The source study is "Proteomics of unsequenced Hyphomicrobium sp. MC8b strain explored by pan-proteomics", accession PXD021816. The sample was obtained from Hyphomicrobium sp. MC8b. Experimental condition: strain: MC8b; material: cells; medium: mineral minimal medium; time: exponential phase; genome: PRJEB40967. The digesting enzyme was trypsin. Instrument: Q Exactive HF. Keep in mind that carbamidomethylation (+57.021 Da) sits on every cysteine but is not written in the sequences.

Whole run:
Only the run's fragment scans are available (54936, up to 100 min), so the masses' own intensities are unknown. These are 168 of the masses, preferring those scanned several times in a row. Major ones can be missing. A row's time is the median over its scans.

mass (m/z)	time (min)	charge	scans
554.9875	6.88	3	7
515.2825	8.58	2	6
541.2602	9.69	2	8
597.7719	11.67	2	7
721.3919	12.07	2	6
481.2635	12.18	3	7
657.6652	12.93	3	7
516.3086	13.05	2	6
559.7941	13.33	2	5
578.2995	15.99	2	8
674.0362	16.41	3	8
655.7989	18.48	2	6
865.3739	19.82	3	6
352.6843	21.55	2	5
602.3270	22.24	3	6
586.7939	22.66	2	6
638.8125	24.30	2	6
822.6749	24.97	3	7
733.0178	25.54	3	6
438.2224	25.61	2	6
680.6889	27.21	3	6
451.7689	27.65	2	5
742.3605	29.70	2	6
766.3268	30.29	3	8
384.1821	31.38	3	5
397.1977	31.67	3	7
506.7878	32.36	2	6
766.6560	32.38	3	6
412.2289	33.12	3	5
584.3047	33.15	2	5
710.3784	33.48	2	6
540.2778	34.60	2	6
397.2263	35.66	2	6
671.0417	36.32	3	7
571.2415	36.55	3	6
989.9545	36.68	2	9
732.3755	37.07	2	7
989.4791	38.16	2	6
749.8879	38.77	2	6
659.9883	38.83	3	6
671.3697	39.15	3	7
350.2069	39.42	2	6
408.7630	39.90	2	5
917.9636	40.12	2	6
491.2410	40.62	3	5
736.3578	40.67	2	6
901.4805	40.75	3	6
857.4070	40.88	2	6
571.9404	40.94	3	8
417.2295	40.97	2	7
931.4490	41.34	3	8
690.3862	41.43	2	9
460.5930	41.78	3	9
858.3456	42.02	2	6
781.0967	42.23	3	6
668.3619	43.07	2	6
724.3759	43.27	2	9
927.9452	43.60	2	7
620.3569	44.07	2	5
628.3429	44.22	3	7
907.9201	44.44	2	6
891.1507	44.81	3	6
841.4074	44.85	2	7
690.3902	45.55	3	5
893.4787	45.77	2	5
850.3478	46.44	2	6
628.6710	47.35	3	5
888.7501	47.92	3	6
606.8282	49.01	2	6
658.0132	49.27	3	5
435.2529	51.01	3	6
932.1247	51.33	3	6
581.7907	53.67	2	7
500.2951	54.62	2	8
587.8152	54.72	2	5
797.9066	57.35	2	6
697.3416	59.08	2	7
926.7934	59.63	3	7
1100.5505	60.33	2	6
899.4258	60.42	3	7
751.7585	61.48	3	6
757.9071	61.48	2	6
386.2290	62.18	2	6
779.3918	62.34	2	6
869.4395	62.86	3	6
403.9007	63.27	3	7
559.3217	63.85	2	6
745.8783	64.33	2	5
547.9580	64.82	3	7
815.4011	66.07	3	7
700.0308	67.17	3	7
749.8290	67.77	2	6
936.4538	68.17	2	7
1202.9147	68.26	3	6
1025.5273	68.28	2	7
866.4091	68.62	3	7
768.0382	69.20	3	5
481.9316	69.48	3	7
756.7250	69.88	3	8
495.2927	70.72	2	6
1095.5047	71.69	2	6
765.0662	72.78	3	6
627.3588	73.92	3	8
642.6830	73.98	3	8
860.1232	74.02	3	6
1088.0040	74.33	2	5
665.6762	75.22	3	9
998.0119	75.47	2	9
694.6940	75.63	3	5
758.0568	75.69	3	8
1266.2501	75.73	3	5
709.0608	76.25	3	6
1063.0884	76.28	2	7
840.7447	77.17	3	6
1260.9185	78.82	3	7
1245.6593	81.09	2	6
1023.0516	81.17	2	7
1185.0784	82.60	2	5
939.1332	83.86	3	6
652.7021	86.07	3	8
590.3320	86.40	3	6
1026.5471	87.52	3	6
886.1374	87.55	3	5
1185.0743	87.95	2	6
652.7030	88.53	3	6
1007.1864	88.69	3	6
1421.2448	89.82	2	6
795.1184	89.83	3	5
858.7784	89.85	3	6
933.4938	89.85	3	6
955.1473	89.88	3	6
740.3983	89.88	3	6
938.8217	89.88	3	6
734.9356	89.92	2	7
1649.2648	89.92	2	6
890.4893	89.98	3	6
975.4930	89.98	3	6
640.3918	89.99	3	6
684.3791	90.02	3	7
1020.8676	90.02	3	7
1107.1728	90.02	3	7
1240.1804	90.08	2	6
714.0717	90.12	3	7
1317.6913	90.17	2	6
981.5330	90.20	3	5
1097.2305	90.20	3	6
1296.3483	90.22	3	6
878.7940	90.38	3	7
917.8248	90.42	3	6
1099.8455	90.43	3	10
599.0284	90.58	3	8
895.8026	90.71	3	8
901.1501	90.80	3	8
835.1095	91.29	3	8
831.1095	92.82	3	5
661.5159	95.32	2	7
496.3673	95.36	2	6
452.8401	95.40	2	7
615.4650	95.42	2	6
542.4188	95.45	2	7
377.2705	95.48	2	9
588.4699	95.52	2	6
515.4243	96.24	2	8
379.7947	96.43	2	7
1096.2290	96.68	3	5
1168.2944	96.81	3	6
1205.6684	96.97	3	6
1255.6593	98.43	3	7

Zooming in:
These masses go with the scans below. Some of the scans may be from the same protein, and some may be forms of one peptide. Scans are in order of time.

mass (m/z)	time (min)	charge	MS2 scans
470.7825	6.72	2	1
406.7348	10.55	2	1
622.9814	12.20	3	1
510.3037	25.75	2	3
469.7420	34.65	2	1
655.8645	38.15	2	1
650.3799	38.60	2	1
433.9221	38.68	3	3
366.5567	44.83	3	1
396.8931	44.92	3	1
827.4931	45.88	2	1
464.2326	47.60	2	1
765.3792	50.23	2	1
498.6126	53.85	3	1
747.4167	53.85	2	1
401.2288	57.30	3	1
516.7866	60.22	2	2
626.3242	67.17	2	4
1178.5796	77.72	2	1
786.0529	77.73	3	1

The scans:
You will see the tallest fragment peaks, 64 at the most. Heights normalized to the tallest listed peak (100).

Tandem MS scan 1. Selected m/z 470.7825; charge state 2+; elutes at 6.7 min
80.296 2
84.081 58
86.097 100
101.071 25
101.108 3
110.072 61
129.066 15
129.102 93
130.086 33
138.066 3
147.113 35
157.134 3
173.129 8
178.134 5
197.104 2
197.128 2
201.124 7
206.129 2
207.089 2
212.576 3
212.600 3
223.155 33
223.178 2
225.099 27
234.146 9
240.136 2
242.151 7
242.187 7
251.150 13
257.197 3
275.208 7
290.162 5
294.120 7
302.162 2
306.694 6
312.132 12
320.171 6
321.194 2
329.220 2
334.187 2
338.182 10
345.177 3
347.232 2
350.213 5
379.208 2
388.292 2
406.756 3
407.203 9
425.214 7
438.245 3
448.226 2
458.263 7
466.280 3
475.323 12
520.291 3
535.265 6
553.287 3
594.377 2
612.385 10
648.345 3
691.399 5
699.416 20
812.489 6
Likeliest peptide: GALSHSLKK (prob. 99%)
Protein: a variant or close relative of 2OG-Fe(II) oxygenase superfamily protein (SAMN04488557_3222, A0A1I7NSG9, Hyphomicrobium facile)
Peaks accounted for: y1 = 147.113; y2 = 275.208; y3 = 388.292; y4 = 475.323; y5 = 612.385; y5++ = 306.694; y6 = 699.416; y6++ = 350.213; y7 = 812.489; y7++ = 406.756; b2 = 129.066; b3 = 242.151; y1-H2O = 129.102; y1-NH3 = 130.086; y2-H2O = 257.197; y5-H2O = 594.377; b5-H2O = 448.226; b6-H2O = 535.265; b7-H2O = 648.345; a2 = 101.071; LS-CO internal = 173.129; SH-CO internal = 197.104; LS internal = 201.124; SH-H2O internal = 207.089; SH internal = 225.099; LK internal = 242.187; SHS-H2O internal = 294.120; SHS internal = 312.132; LSH-H2O internal = 320.171; SLK internal = 329.220; LSH internal = 338.182; LSHS internal = 425.214; HSLK internal = 466.280; immonium K-NH3 = 84.081; immonium L/I = 86.097; immonium K = 101.108; immonium H = 110.072

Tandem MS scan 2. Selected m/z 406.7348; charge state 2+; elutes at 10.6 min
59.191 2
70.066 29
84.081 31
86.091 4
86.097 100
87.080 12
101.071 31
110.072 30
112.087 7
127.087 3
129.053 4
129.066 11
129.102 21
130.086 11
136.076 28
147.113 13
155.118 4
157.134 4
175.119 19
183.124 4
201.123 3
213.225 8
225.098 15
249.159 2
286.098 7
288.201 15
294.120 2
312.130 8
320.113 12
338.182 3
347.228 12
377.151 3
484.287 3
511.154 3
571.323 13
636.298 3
Relative to scan 1, this peptide measures about 128.10 Da lighter. The peaks in common include scan 1's b2 and y1. Moved by the same mass: scan 1's y4 to 347.228 (y3 here), y5 to 484.287 (y4 here), y6 to 571.323 (y5 here).
Likeliest peptide: GALSHSLK (prob. 90%)
Protein: a variant or close relative of 2OG-Fe(II) oxygenase superfamily protein (SAMN04488557_3222, A0A1I7NSG9, Hyphomicrobium facile)
Peaks accounted for: y1 = 147.113; y3 = 347.228; y4 = 484.287; y5 = 571.323; b2 = 129.066; y1-H2O = 129.102; y1-NH3 = 130.086; a2 = 101.071; LS internal = 201.123; SH internal = 225.098; SHS-H2O internal = 294.120; SHS internal = 312.130; LSH internal = 338.182; immonium K-NH3 = 84.081; immonium L/I = 86.097; immonium H = 110.072

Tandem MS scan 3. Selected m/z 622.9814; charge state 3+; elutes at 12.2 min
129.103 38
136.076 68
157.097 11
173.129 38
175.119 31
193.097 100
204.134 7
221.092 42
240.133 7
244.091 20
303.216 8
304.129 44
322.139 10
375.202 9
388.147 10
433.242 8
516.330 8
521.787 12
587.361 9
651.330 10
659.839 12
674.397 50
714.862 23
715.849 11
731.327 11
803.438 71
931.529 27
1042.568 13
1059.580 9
Likeliest peptide: GYTVQGSDQKESANVKR (prob. 99%)
Protein: UDP-N-acetylmuramate--L-alanine ligase (murC, A0A1I7MU28, Hyphomicrobium facile)
Peaks accounted for: y1 = 175.119; y2 = 303.216; y4 = 516.330; y5 = 587.361; y6 = 674.397; y7 = 803.438; y8 = 931.529; y9 = 1059.580; y12++ = 659.839; b2 = 221.092; b3 = 322.139; y9-NH3 = 1042.568; y9-NH3++ = 521.787; y12-NH3++ = 651.330; y13-H2O++ = 714.862; b3-H2O = 304.129; a2 = 193.097; DQ internal = 244.091; QGSD internal = 388.147; immonium Y = 136.076

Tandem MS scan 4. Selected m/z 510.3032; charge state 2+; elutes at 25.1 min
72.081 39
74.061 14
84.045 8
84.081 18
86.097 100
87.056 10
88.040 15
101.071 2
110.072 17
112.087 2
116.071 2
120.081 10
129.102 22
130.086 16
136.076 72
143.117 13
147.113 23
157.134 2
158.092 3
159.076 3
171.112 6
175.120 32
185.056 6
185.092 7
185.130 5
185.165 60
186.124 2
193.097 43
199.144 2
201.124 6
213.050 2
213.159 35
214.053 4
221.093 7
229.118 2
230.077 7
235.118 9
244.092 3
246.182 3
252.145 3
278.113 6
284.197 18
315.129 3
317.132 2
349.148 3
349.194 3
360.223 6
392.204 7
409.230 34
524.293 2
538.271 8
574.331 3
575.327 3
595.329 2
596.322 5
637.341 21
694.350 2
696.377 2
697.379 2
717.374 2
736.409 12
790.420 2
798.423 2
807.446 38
Likeliest peptide: VIAVVEPHR (prob. 95%)
Protein: UDP-N-acetylmuramate--L-alanine ligase (murC, A0A1I7MU28, Hyphomicrobium facile)
Peaks accounted for: y1 = 175.120; y3 = 409.230; y4 = 538.271; y5 = 637.341; y6 = 736.409; y7 = 807.446; b2 = 213.159; b3 = 284.197; y1-NH3 = 158.092; y3-NH3 = 392.204; y7-NH3 = 790.420; a2 = 185.165; AV-CO internal = 143.117; IA-CO internal = 157.134; AV internal = 171.112; IA internal = 185.130; VV internal = 199.144; VE-CO internal = 201.124; VE internal = 229.118; PH internal = 235.118; immonium V = 72.081; immonium E-H2O = 84.045; immonium L/I = 86.097; immonium H = 110.072; immonium R-NH3 = 112.087

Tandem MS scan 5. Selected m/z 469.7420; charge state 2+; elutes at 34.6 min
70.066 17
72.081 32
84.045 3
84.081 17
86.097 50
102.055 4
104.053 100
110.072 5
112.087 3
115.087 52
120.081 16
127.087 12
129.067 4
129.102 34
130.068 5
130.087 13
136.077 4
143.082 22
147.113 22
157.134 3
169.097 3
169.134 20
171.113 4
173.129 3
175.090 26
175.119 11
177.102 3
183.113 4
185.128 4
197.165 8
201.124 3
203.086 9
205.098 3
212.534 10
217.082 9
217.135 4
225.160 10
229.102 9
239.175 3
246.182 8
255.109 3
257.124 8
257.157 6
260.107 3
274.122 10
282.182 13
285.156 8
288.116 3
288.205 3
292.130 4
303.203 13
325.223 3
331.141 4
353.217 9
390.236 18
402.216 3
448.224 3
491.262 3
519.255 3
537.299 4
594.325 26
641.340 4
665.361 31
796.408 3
Likeliest peptide: AAMAGFSGVK (prob. 99%)
Protein: UDP-N-acetylmuramate--L-alanine ligase (murC, A0A1I7MU28, Hyphomicrobium facile)
Peaks accounted for: y1 = 147.113; y2 = 246.182; y3 = 303.203; y4 = 390.236; y5 = 537.299; y6 = 594.325; y7 = 665.361; y8 = 796.408; b2 = 143.082; b3 = 274.122; y1-H2O = 129.102; y1-NH3 = 130.087; a2 = 115.087; AG internal = 129.067; AM-CO internal = 175.090; GF-CO internal = 177.102; AM internal = 203.086; GF internal = 205.098; MAG internal = 260.107; GFS internal = 292.130; AMAG internal = 331.141; immonium V = 72.081; immonium K-NH3 = 84.081; immonium M = 104.053; immonium F = 120.081

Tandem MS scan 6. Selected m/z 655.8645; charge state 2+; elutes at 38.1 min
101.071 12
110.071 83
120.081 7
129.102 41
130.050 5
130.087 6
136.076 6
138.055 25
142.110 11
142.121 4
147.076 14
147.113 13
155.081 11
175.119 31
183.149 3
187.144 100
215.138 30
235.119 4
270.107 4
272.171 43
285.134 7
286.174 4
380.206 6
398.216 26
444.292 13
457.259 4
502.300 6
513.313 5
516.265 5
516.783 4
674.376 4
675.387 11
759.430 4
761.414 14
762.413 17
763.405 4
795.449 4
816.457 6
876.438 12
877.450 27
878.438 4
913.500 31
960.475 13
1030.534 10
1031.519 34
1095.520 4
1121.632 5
Likeliest peptide: IFHPGGSLGANLK (prob. 85%)
Protein: Arabinose-5-phosphate isomerase (SAMN04488557_0561, A0A1I7MWB0, Hyphomicrobium facile)
Peaks accounted for: y1 = 147.113; y5 = 502.300; y8 = 759.430; y9 = 816.457; y10 = 913.500; y10++ = 457.259; b3 = 398.216; y1-H2O = 129.102; y1-NH3 = 130.087; y11-H2O++ = 516.783; b3-H2O = 380.206; immonium H = 110.071; immonium F = 120.081
Probable second peptide in the scan: TIAM(+15.99)DSTEGLVR (2+), giving y1 = 175.119; b2 = 215.138; b3 = 286.174; y4 = 444.292; y7 = 761.414; y8 = 876.438

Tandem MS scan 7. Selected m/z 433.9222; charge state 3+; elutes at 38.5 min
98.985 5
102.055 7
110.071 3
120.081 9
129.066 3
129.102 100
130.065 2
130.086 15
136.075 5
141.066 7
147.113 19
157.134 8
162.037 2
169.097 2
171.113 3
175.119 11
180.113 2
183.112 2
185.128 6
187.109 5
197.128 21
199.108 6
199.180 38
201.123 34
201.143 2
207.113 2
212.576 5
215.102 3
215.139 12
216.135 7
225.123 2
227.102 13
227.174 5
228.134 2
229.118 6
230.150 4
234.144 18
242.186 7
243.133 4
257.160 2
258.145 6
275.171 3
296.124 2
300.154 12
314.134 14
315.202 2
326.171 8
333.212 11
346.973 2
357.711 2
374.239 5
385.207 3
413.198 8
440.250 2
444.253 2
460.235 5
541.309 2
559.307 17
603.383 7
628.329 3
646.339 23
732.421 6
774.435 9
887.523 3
Likeliest peptide: LLADLKSPEVSK (prob. 99%)
Protein: 2OG-Fe(II) oxygenase superfamily protein (SAMN04488557_3222, A0A1I7NSG9, Hyphomicrobium facile)
Peaks accounted for: y1 = 147.113; y2 = 234.144; y3 = 333.212; y5 = 559.307; y6 = 646.339; y7 = 774.435; y8 = 887.523; b2 = 227.174; y1-H2O = 129.102; y1-NH3 = 130.086; y2-H2O = 216.135; y3-H2O = 315.202; y6-H2O = 628.329; a2 = 199.180; SPE-H2O internal = 296.124; LAD internal = 300.154; SPE internal = 314.134; PEV internal = 326.171; immonium E = 102.055

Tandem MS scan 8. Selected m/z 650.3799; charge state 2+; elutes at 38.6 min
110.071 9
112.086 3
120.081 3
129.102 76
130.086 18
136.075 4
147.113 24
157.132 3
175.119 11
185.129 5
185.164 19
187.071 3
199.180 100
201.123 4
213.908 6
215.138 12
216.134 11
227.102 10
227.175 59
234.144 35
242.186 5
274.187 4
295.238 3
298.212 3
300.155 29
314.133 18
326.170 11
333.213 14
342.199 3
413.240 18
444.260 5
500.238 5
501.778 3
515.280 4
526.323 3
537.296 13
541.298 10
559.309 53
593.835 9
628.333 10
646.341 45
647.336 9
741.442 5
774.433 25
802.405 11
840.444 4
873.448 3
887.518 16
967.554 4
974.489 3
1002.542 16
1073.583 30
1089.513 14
The same neutral mass as scan 7, at another charge and at about the same time. The peaks in common include that scan's b2, y1, y2, y3, y5, y6, y7 and y8.
Likeliest peptide: LLADLKSPEVSK (prob. 99%)
Protein: 2OG-Fe(II) oxygenase superfamily protein (SAMN04488557_3222, A0A1I7NSG9, Hyphomicrobium facile)
Peaks accounted for: y1 = 147.113; y2 = 234.144; y3 = 333.213; y5 = 559.309; y6 = 646.341; y7 = 774.433; y8 = 887.518; y8++ = 444.260; y9 = 1002.542; y9++ = 501.778; y10 = 1073.583; y10++ = 537.296; y11++ = 593.835; b2 = 227.175; b3 = 298.212; b4 = 413.240; b5 = 526.323; b7 = 741.442; b9 = 967.554; y1-H2O = 129.102; y1-NH3 = 130.086; y2-H2O = 216.134; y5-H2O = 541.298; y6-H2O = 628.333; a2 = 199.180; LA-CO internal = 157.132; LA internal = 185.129; AD internal = 187.071; PE internal = 227.102; LK internal = 242.186; LAD internal = 300.155; SPE internal = 314.133; PEV internal = 326.170

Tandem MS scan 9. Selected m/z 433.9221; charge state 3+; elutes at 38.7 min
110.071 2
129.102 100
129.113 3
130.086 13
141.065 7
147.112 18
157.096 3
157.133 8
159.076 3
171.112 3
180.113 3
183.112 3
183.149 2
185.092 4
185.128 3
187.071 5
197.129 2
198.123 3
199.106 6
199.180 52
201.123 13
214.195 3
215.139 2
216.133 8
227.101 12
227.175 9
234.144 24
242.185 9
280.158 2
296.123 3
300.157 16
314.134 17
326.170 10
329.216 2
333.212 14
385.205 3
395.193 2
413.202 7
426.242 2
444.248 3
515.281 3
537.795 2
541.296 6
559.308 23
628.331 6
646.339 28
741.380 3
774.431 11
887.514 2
Same precursor as scan 7 and at about the same time. The peaks in common include that scan's b2, y1, y2, y3, y5, y6, y7 and y8.
Likeliest peptide: LLADLKSPEVSK (prob. 99%)
Protein: 2OG-Fe(II) oxygenase superfamily protein (SAMN04488557_3222, A0A1I7NSG9, Hyphomicrobium facile)
Peaks accounted for: y1 = 147.112; y2 = 234.144; y3 = 333.212; y5 = 559.308; y5++ = 280.158; y6 = 646.339; y7 = 774.431; y8 = 887.514; b2 = 227.175; y1-H2O = 129.102; y1-NH3 = 130.086; y2-H2O = 216.133; y4-H2O = 444.248; y5-H2O = 541.296; y6-H2O = 628.331; a2 = 199.180; SP-CO internal = 157.096; LA-CO internal = 157.133; AD-CO internal = 159.076; SP internal = 185.092; LA internal = 185.128; AD internal = 187.071; PE-CO internal = 199.106; PE internal = 227.101; LK internal = 242.185; SPE-H2O internal = 296.123; LAD internal = 300.157; SPE internal = 314.134; PEV internal = 326.170; LKS internal = 329.216; SPEV internal = 413.202

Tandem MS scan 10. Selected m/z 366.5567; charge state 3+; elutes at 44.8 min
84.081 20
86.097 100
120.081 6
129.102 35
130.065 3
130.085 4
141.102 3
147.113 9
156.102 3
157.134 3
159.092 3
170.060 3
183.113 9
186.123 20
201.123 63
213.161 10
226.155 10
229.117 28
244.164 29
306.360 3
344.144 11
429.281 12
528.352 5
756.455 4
Likeliest peptide: LDIDLVGKPK (prob. 99%)
Protein: 2OG-Fe(II) oxygenase superfamily protein (SAMN04488557_3222, A0A1I7NSG9, Hyphomicrobium facile)
Peaks accounted for: y1 = 147.113; y2 = 244.164; y4 = 429.281; y5 = 528.352; y7 = 756.455; b2 = 229.117; y1-H2O = 129.102; y1-NH3 = 130.085; y2-H2O = 226.155; a2 = 201.123; GK internal = 186.123; LV internal = 213.161; DID internal = 344.144; immonium K-NH3 = 84.081; immonium L/I = 86.097

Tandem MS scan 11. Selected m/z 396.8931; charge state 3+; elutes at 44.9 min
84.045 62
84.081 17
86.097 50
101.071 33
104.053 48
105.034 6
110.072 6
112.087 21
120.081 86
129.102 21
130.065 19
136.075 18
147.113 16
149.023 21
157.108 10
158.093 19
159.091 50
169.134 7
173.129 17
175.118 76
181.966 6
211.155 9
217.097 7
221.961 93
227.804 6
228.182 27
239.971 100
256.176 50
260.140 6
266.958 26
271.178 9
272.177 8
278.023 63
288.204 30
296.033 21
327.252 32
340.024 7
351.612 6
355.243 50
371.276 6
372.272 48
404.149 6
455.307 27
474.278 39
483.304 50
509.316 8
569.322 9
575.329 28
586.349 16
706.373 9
Likeliest peptide: RVVQMTWLR (prob. 99%)
Protein: 2OG-Fe(II) oxygenase superfamily protein (SAMN04488557_3222, A0A1I7NSG9, Hyphomicrobium facile)
Peaks accounted for: y1 = 175.118; y2 = 288.204; y3 = 474.278; y4 = 575.329; y5 = 706.373; b2 = 256.176; b3 = 355.243; b4 = 483.304; y1-H2O = 157.108; y1-NH3 = 158.093; y2-NH3 = 271.178; b2-NH3++ = 120.081; a2 = 228.182; a3 = 327.252; a4 = 455.307; immonium Q-NH3 = 84.045; immonium L/I = 86.097; immonium Q = 101.071; immonium M = 104.053; immonium R-NH3 = 112.087; immonium W = 159.091

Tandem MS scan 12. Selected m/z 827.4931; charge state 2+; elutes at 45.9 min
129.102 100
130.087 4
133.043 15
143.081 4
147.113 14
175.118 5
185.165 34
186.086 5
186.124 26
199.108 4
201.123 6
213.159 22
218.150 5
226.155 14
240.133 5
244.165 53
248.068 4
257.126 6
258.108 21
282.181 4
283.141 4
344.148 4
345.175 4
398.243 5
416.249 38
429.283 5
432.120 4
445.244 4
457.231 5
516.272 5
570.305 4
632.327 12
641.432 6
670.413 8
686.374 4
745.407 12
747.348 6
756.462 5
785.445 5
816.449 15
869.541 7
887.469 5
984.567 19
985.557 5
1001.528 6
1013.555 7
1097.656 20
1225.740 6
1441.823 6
Against scan 10, the neutral mass is about 556.32 Da heavier. Shared peaks include scan 10's y1, y2, y4 and y7. Moved by the same mass: scan 10's b2 to 785.445 (b7 here).
Likeliest peptide: IVSEKLDIDLVGKPK (prob. 99%)
Protein: 2OG-Fe(II) oxygenase superfamily protein (SAMN04488557_3222, A0A1I7NSG9, Hyphomicrobium facile)
Peaks accounted for: y1 = 147.113; y2 = 244.165; y4 = 429.283; y6 = 641.432; y7 = 756.462; y8 = 869.541; y9 = 984.567; y10 = 1097.656; y11 = 1225.740; y13 = 1441.823; b2 = 213.159; b6 = 670.413; b7 = 785.445; b9 = 1013.555; y1-H2O = 129.102; y1-NH3 = 130.087; y2-H2O = 226.155; b3-H2O = 282.181; a2 = 185.165; a9 = 985.557; SEK internal = 345.175; LDID internal = 457.231

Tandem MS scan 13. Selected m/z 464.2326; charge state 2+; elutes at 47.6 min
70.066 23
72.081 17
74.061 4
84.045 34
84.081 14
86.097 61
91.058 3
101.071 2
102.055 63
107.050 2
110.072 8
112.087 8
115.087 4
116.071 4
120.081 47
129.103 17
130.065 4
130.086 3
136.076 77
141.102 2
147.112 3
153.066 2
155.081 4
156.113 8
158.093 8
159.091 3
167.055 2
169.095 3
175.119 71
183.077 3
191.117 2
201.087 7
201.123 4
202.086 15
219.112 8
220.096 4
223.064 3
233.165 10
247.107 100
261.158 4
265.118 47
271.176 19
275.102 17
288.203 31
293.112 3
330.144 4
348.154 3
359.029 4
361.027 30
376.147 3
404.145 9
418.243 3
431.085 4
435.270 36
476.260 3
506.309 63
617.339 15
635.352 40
Likeliest peptide: EYEAFLR (prob. 98%)
Protein: UDP-N-acetylmuramate--L-alanine ligase (murC, A0A1I7MU28, Hyphomicrobium facile)
Peaks accounted for: y1 = 175.119; y2 = 288.203; y3 = 435.270; y4 = 506.309; y5 = 635.352; b2 = 293.112; y1-NH3 = 158.093; y2-NH3 = 271.176; y3-NH3 = 418.243; y5-H2O = 617.339; b2-H2O = 275.102; b3-H2O = 404.145; a1 = 102.055; a2 = 265.118; EA-H2O internal = 183.077; AF-CO internal = 191.117; EA internal = 201.087; AF internal = 219.112; FL-CO internal = 233.165; FL internal = 261.158; EAF-H2O internal = 330.144; EAF internal = 348.154; immonium E-H2O = 84.045; immonium L/I = 86.097; immonium R-NH3 = 112.087; immonium F = 120.081; immonium Y = 136.076

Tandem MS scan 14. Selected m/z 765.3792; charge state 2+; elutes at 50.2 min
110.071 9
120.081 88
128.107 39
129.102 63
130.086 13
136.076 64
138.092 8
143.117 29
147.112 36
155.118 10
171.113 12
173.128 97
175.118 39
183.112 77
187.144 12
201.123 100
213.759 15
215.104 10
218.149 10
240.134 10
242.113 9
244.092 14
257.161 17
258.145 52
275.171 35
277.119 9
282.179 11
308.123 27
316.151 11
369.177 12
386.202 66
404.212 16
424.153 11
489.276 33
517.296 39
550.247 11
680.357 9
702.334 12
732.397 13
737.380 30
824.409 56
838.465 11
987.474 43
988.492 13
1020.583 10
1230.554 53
Likeliest peptide: VTVDQYSGYIEQK (prob. 99%)
Protein: SH3-like domain-containing protein (SAMN04488557_3436, A0A1I7NTL8, Hyphomicrobium facile)
Peaks accounted for: y1 = 147.112; y2 = 275.171; y3 = 404.212; y4 = 517.296; y5 = 680.357; y6 = 737.380; y7 = 824.409; y8 = 987.474; y10 = 1230.554; b2 = 201.123; y1-H2O = 129.102; y1-NH3 = 130.086; y2-H2O = 257.161; y2-NH3 = 258.145; y3-H2O = 386.202; b2-H2O = 183.112; b3-H2O = 282.179; a2 = 173.128; VD internal = 215.104; DQ internal = 244.092; YSG internal = 308.123; TVD internal = 316.151; immonium Y = 136.076

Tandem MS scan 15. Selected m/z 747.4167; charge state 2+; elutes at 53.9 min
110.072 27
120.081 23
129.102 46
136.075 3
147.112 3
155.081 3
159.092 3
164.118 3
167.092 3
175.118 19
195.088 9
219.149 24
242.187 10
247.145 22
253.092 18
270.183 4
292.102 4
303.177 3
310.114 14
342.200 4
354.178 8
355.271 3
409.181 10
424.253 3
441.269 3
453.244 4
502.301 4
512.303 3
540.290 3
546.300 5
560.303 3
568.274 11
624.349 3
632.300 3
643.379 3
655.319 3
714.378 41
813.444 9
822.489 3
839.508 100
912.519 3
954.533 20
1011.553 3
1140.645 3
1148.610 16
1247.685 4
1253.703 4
Likeliest peptide: VFVGHDPVNLIGAR (prob. 99%)
Protein: UDP-N-acetylmuramate--L-alanine ligase (murC, A0A1I7MU28, Hyphomicrobium facile)
Peaks accounted for: y1 = 175.118; y3 = 303.177; y6 = 643.379; y8 = 839.508; y9 = 954.533; y10++ = 546.300; y11 = 1148.610; y12 = 1247.685; y12++ = 624.349; b2 = 247.145; b5 = 540.290; b6 = 655.319; y8-NH3 = 822.489; a2 = 219.149; GH-CO internal = 167.092; GH internal = 195.088; HD internal = 253.092; GHD internal = 310.114; VGHD internal = 409.181; PVNL internal = 424.253; immonium H = 110.072; immonium F = 120.081
Probable second peptide in the scan: IKIEVVVPGAQVDK (2+), giving y1 = 147.112; b2 = 242.187; b3 = 355.271; y5 = 560.303; y7 = 714.378; y8 = 813.444; y9 = 912.519; y12 = 1253.703

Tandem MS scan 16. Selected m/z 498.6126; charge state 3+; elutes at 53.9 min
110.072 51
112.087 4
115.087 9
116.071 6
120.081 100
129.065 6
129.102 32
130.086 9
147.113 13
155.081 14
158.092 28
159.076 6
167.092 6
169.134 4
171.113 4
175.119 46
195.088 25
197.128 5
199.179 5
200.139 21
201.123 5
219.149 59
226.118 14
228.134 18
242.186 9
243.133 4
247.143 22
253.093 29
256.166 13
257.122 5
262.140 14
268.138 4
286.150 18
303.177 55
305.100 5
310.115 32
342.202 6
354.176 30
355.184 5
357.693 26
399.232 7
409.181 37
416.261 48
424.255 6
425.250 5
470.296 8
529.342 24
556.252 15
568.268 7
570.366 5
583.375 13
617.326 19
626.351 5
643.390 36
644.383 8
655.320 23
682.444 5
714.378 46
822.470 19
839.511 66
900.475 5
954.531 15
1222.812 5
Same neutral mass as scan 15, in a different charge state and at about the same time. The peaks in common include scan 15's b2, b6, y1, y3, y6, y8 and y9.
Likeliest peptide: VFVGHDPVNLIGAR (prob. 99%)
Protein: UDP-N-acetylmuramate--L-alanine ligase (murC, A0A1I7MU28, Hyphomicrobium facile)
Peaks accounted for: y1 = 175.119; y3 = 303.177; y4 = 416.261; y5 = 529.342; y6 = 643.390; y8 = 839.511; y9 = 954.531; b2 = 247.143; b6 = 655.320; y1-NH3 = 158.092; y3-NH3 = 286.150; y4-NH3 = 399.232; a2 = 219.149; GA internal = 129.065; GH-CO internal = 167.092; PV-CO internal = 169.134; IG internal = 171.113; GH internal = 195.088; PV internal = 197.128; NL-CO internal = 200.139; NL internal = 228.134; HD internal = 253.093; GHD internal = 310.115; VGHD internal = 409.181; PVNL internal = 424.255; immonium H = 110.072; immonium R-NH3 = 112.087; immonium F = 120.081

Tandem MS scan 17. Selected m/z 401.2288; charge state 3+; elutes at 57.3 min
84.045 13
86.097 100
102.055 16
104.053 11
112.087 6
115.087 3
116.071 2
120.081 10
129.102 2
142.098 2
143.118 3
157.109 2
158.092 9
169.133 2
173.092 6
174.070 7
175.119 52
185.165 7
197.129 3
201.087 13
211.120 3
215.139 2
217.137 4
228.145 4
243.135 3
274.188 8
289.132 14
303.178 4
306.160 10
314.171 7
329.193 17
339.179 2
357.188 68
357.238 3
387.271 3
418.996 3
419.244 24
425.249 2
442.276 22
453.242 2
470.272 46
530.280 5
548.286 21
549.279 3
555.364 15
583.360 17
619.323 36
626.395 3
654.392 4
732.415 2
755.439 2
Likeliest peptide: RAEILAELMR (prob. 99%)
Protein: a variant or close relative of UDP-N-acetylmuramate--L-alanine ligase (murC, A0A1I7MU28, Hyphomicrobium facile)
Peaks accounted for: y1 = 175.119; y2 = 306.160; y3 = 419.244; y4 = 548.286; y5 = 619.323; b2 = 228.145; b3 = 357.188; b4 = 470.272; b5 = 583.360; b6 = 654.392; y1-H2O = 157.109; y1-NH3 = 158.092; y2-NH3 = 289.132; y4-H2O = 530.280; b2-NH3 = 211.120; b3-H2O = 339.179; b4-NH3 = 453.242; a3 = 329.193; a4 = 442.276; a5 = 555.364; a6 = 626.395; AE-CO internal = 173.092; AE internal = 201.087; EI-CO internal = 215.139; EI internal = 243.135; AEI internal = 314.171; immonium E-H2O = 84.045; immonium L/I = 86.097; immonium E = 102.055; immonium M = 104.053; immonium R-NH3 = 112.087

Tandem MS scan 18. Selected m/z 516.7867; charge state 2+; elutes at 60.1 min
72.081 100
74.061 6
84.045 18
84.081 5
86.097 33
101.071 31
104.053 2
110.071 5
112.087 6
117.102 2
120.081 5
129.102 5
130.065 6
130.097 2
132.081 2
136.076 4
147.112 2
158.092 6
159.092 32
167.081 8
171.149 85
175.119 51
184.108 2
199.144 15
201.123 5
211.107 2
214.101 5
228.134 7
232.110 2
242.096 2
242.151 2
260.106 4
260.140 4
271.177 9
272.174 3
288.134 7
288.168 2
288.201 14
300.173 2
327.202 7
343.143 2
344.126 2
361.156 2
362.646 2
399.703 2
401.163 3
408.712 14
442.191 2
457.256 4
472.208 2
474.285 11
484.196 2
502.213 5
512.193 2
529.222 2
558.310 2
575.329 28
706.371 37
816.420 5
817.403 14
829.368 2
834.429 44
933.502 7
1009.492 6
Compared with scan 11, this peptide measures about 156.10 Da lighter. The peaks in common include that scan's y1, y2, y3, y4 and y5. Moved by the same mass: scan 11's b3 to 199.144 (b2 here), b4 to 327.202 (b3 here).
Likeliest peptide: VVQMTWLR (prob. 99%)
Protein: 2OG-Fe(II) oxygenase superfamily protein (SAMN04488557_3222, A0A1I7NSG9, Hyphomicrobium facile)
Peaks accounted for: y1 = 175.119; y2 = 288.201; y3 = 474.285; y4 = 575.329; y4++ = 288.168; y5 = 706.371; y6 = 834.429; y7 = 933.502; b2 = 199.144; b3 = 327.202; y1-NH3 = 158.092; y2-NH3 = 271.177; y3-NH3 = 457.256; y6-H2O = 816.420; y6-NH3 = 817.403; y6-H2O++ = 408.712; a2 = 171.149; VQ internal = 228.134; QM-CO internal = 232.110; QM internal = 260.106; TW-CO internal = 260.140; TW internal = 288.134; QMT-H2O internal = 343.143; QMT internal = 361.156; immonium V = 72.081; immonium T = 74.061; immonium Q-NH3 = 84.045; immonium L/I = 86.097; immonium Q = 101.071; immonium M = 104.053; immonium R-NH3 = 112.087; immonium W = 159.092

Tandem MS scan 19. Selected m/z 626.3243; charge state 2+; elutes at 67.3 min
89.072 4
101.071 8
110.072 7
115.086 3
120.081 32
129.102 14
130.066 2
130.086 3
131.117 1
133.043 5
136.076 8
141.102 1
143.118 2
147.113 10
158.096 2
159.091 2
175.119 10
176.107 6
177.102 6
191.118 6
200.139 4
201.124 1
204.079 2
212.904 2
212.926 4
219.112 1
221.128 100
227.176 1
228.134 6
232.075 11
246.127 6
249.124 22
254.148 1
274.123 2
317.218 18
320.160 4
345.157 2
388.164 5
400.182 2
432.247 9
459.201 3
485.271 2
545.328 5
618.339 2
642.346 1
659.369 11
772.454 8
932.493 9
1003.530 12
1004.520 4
Likeliest peptide: TFACINIDGLK (prob. 99%)
Protein: 2OG-Fe(II) oxygenase superfamily protein (SAMN04488557_3222, A0A1I7NSG9, Hyphomicrobium facile)
Peaks accounted for: y1 = 147.113; y3 = 317.218; y4 = 432.247; y5 = 545.328; y6 = 659.369; y7 = 772.454; y8 = 932.493; y9 = 1003.530; b2 = 249.124; b3 = 320.160; y1-H2O = 129.102; y1-NH3 = 130.086; y6-NH3 = 642.346; a2 = 221.128; FA-CO internal = 191.118; IN-CO internal = 200.139; AC-CO internal = 204.079; FA internal = 219.112; IN internal = 228.134; AC internal = 232.075; CI-CO internal = 246.127; CI internal = 274.123; ACI internal = 345.157; CIN internal = 388.164; NIDG internal = 400.182; ACIN internal = 459.201; immonium F = 120.081; immonium C(cam) = 133.043

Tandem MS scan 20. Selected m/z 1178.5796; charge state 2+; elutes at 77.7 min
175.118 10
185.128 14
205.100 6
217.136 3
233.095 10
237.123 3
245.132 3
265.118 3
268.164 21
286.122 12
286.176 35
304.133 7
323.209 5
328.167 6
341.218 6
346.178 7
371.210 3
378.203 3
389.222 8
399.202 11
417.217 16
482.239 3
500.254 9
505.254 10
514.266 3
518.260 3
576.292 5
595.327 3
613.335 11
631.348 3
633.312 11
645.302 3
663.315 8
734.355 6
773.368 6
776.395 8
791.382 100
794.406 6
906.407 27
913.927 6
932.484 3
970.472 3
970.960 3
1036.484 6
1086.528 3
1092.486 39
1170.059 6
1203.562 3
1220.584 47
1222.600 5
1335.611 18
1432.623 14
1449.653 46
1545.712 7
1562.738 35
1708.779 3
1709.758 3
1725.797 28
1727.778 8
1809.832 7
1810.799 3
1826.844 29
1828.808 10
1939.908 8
Likeliest peptide: IATMLTYLNDKWDGTGAGCLR (prob. 99%)
Protein: 2OG-Fe(II) oxygenase superfamily protein (SAMN04488557_3222, A0A1I7NSG9, Hyphomicrobium facile)
Peaks accounted for: y1 = 175.118; y4 = 505.254; y5 = 576.292; y6 = 633.312; y7 = 734.355; y8 = 791.382; y9 = 906.407; y10 = 1092.486; y11 = 1220.584; y12 = 1335.611; y13 = 1449.653; y14 = 1562.738; y15 = 1725.797; y16 = 1826.844; y16++ = 913.927; y17++ = 970.472; b2 = 185.128; b3 = 286.176; b4 = 417.217; b6 = 631.348; b7 = 794.406; y8-H2O = 773.368; y11-NH3 = 1203.562; y13-NH3 = 1432.623; y14-NH3 = 1545.712; y15-NH3 = 1708.779; y16-NH3 = 1809.832; b3-H2O = 268.164; b4-H2O = 399.202; b6-H2O = 613.335; b7-H2O = 776.395; a4 = 389.222; prec-NH3++ = 1170.059; TM-CO internal = 205.100; ML-CO internal = 217.136; TM internal = 233.095; TY-CO internal = 237.123; ML internal = 245.132; TY internal = 265.118; ATM-H2O internal = 286.122; ATM internal = 304.133; TML-H2O internal = 328.167; TML internal = 346.178; LTY internal = 378.203

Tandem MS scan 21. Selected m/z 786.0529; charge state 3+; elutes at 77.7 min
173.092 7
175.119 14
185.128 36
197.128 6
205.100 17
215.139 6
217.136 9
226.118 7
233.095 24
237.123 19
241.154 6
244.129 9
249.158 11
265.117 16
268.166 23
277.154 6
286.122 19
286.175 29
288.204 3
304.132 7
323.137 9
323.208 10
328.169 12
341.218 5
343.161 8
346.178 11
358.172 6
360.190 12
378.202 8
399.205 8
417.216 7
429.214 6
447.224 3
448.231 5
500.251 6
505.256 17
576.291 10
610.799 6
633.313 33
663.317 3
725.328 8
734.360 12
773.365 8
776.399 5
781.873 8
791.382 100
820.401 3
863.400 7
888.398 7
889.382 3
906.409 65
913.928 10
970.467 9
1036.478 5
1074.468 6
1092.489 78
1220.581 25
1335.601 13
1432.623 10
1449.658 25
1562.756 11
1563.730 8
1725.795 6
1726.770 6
The same neutral mass as scan 20, in a different charge state and at about the same time. Shared peaks include scan 20's y9, y10, y11, y12, y13, y15, y16++ and y17++.
Likeliest peptide: IATMLTYLNDKWDGTGAGCLR (prob. 99%)
Protein: 2OG-Fe(II) oxygenase superfamily protein (SAMN04488557_3222, A0A1I7NSG9, Hyphomicrobium facile)
Peaks accounted for: y1 = 175.119; y2 = 288.204; y3 = 448.231; y4 = 505.256; y5 = 576.291; y6 = 633.313; y7 = 734.360; y8 = 791.382; y9 = 906.409; y10 = 1092.489; y11 = 1220.581; y11++ = 610.799; y12 = 1335.601; y13 = 1449.658; y13++ = 725.328; y14++ = 781.873; y15 = 1725.795; y15++ = 863.400; y16++ = 913.928; y17++ = 970.467; b2 = 185.128; b3 = 286.175; b4 = 417.216; y8-H2O = 773.365; y9-H2O = 888.398; y9-NH3 = 889.382; y10-H2O = 1074.468; y13-NH3 = 1432.623; b3-H2O = 268.166; b4-H2O = 399.205; b7-H2O = 776.399; AT internal = 173.092; LT-H2O internal = 197.128; TM-CO internal = 205.100; LT internal = 215.139; TM internal = 233.095; TY-CO internal = 237.123; DK internal = 244.129; YL-CO internal = 249.158; TY internal = 265.117; YL internal = 277.154; ATM-H2O internal = 286.122; ATM internal = 304.132; TML-H2O internal = 328.169; LND internal = 343.161; TML internal = 346.178; NDK internal = 358.172; LTY-H2O internal = 360.190; LTY internal = 378.202; TMLT internal = 447.224

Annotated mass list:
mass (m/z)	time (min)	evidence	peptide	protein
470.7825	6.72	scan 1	GALSHSLKK	a variant or close relative of 2OG-Fe(II) oxygenase superfamily protein (A0A1I7NSG9)
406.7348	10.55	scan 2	GALSHSLK	a variant or close relative of 2OG-Fe(II) oxygenase superfamily protein (A0A1I7NSG9)
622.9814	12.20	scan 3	GYTVQGSDQKESANVKR	murC
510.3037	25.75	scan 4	VIAVVEPHR	murC
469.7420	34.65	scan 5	AAMAGFSGVK	murC
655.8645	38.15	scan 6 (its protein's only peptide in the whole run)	IFHPGGSLGANLK	Arabinose-5-phosphate isomerase (A0A1I7MWB0) (rests on one peptide)
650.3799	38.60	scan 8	LLADLKSPEVSK	2OG-Fe(II) oxygenase superfamily protein (A0A1I7NSG9)
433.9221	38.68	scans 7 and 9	LLADLKSPEVSK	2OG-Fe(II) oxygenase superfamily protein (A0A1I7NSG9)
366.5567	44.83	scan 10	LDIDLVGKPK	2OG-Fe(II) oxygenase superfamily protein (A0A1I7NSG9)
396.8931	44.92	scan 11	RVVQMTWLR	2OG-Fe(II) oxygenase superfamily protein (A0A1I7NSG9)
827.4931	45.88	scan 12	IVSEKLDIDLVGKPK	2OG-Fe(II) oxygenase superfamily protein (A0A1I7NSG9)
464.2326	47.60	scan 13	EYEAFLR	murC
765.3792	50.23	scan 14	VTVDQYSGYIEQK	SH3-like domain-containing protein (A0A1I7NTL8)
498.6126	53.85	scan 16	VFVGHDPVNLIGAR	murC
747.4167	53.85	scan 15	VFVGHDPVNLIGAR	murC
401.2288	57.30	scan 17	RAEILAELMR	a variant or close relative of murC
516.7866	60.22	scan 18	VVQMTWLR	2OG-Fe(II) oxygenase superfamily protein (A0A1I7NSG9)
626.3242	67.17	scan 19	TFACINIDGLK	2OG-Fe(II) oxygenase superfamily protein (A0A1I7NSG9)
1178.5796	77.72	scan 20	IATMLTYLNDKWDGTGAGCLR	2OG-Fe(II) oxygenase superfamily protein (A0A1I7NSG9)
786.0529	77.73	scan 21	IATMLTYLNDKWDGTGAGCLR	2OG-Fe(II) oxygenase superfamily protein (A0A1I7NSG9)

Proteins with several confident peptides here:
- Scans 1, 2, 7, 8, 9, 10, 11, 12, 18, 19, 20 and 21: 9 peptides of 2OG-Fe(II) oxygenase superfamily protein (SAMN04488557_3222, A0A1I7NSG9, Hyphomicrobium facile) or of its close relatives.
- Scans 3, 4, 5, 13, 15, 16 and 17: 6 peptides of UDP-N-acetylmuramate--L-alanine ligase (murC, A0A1I7MU28, Hyphomicrobium facile) or of its close relatives.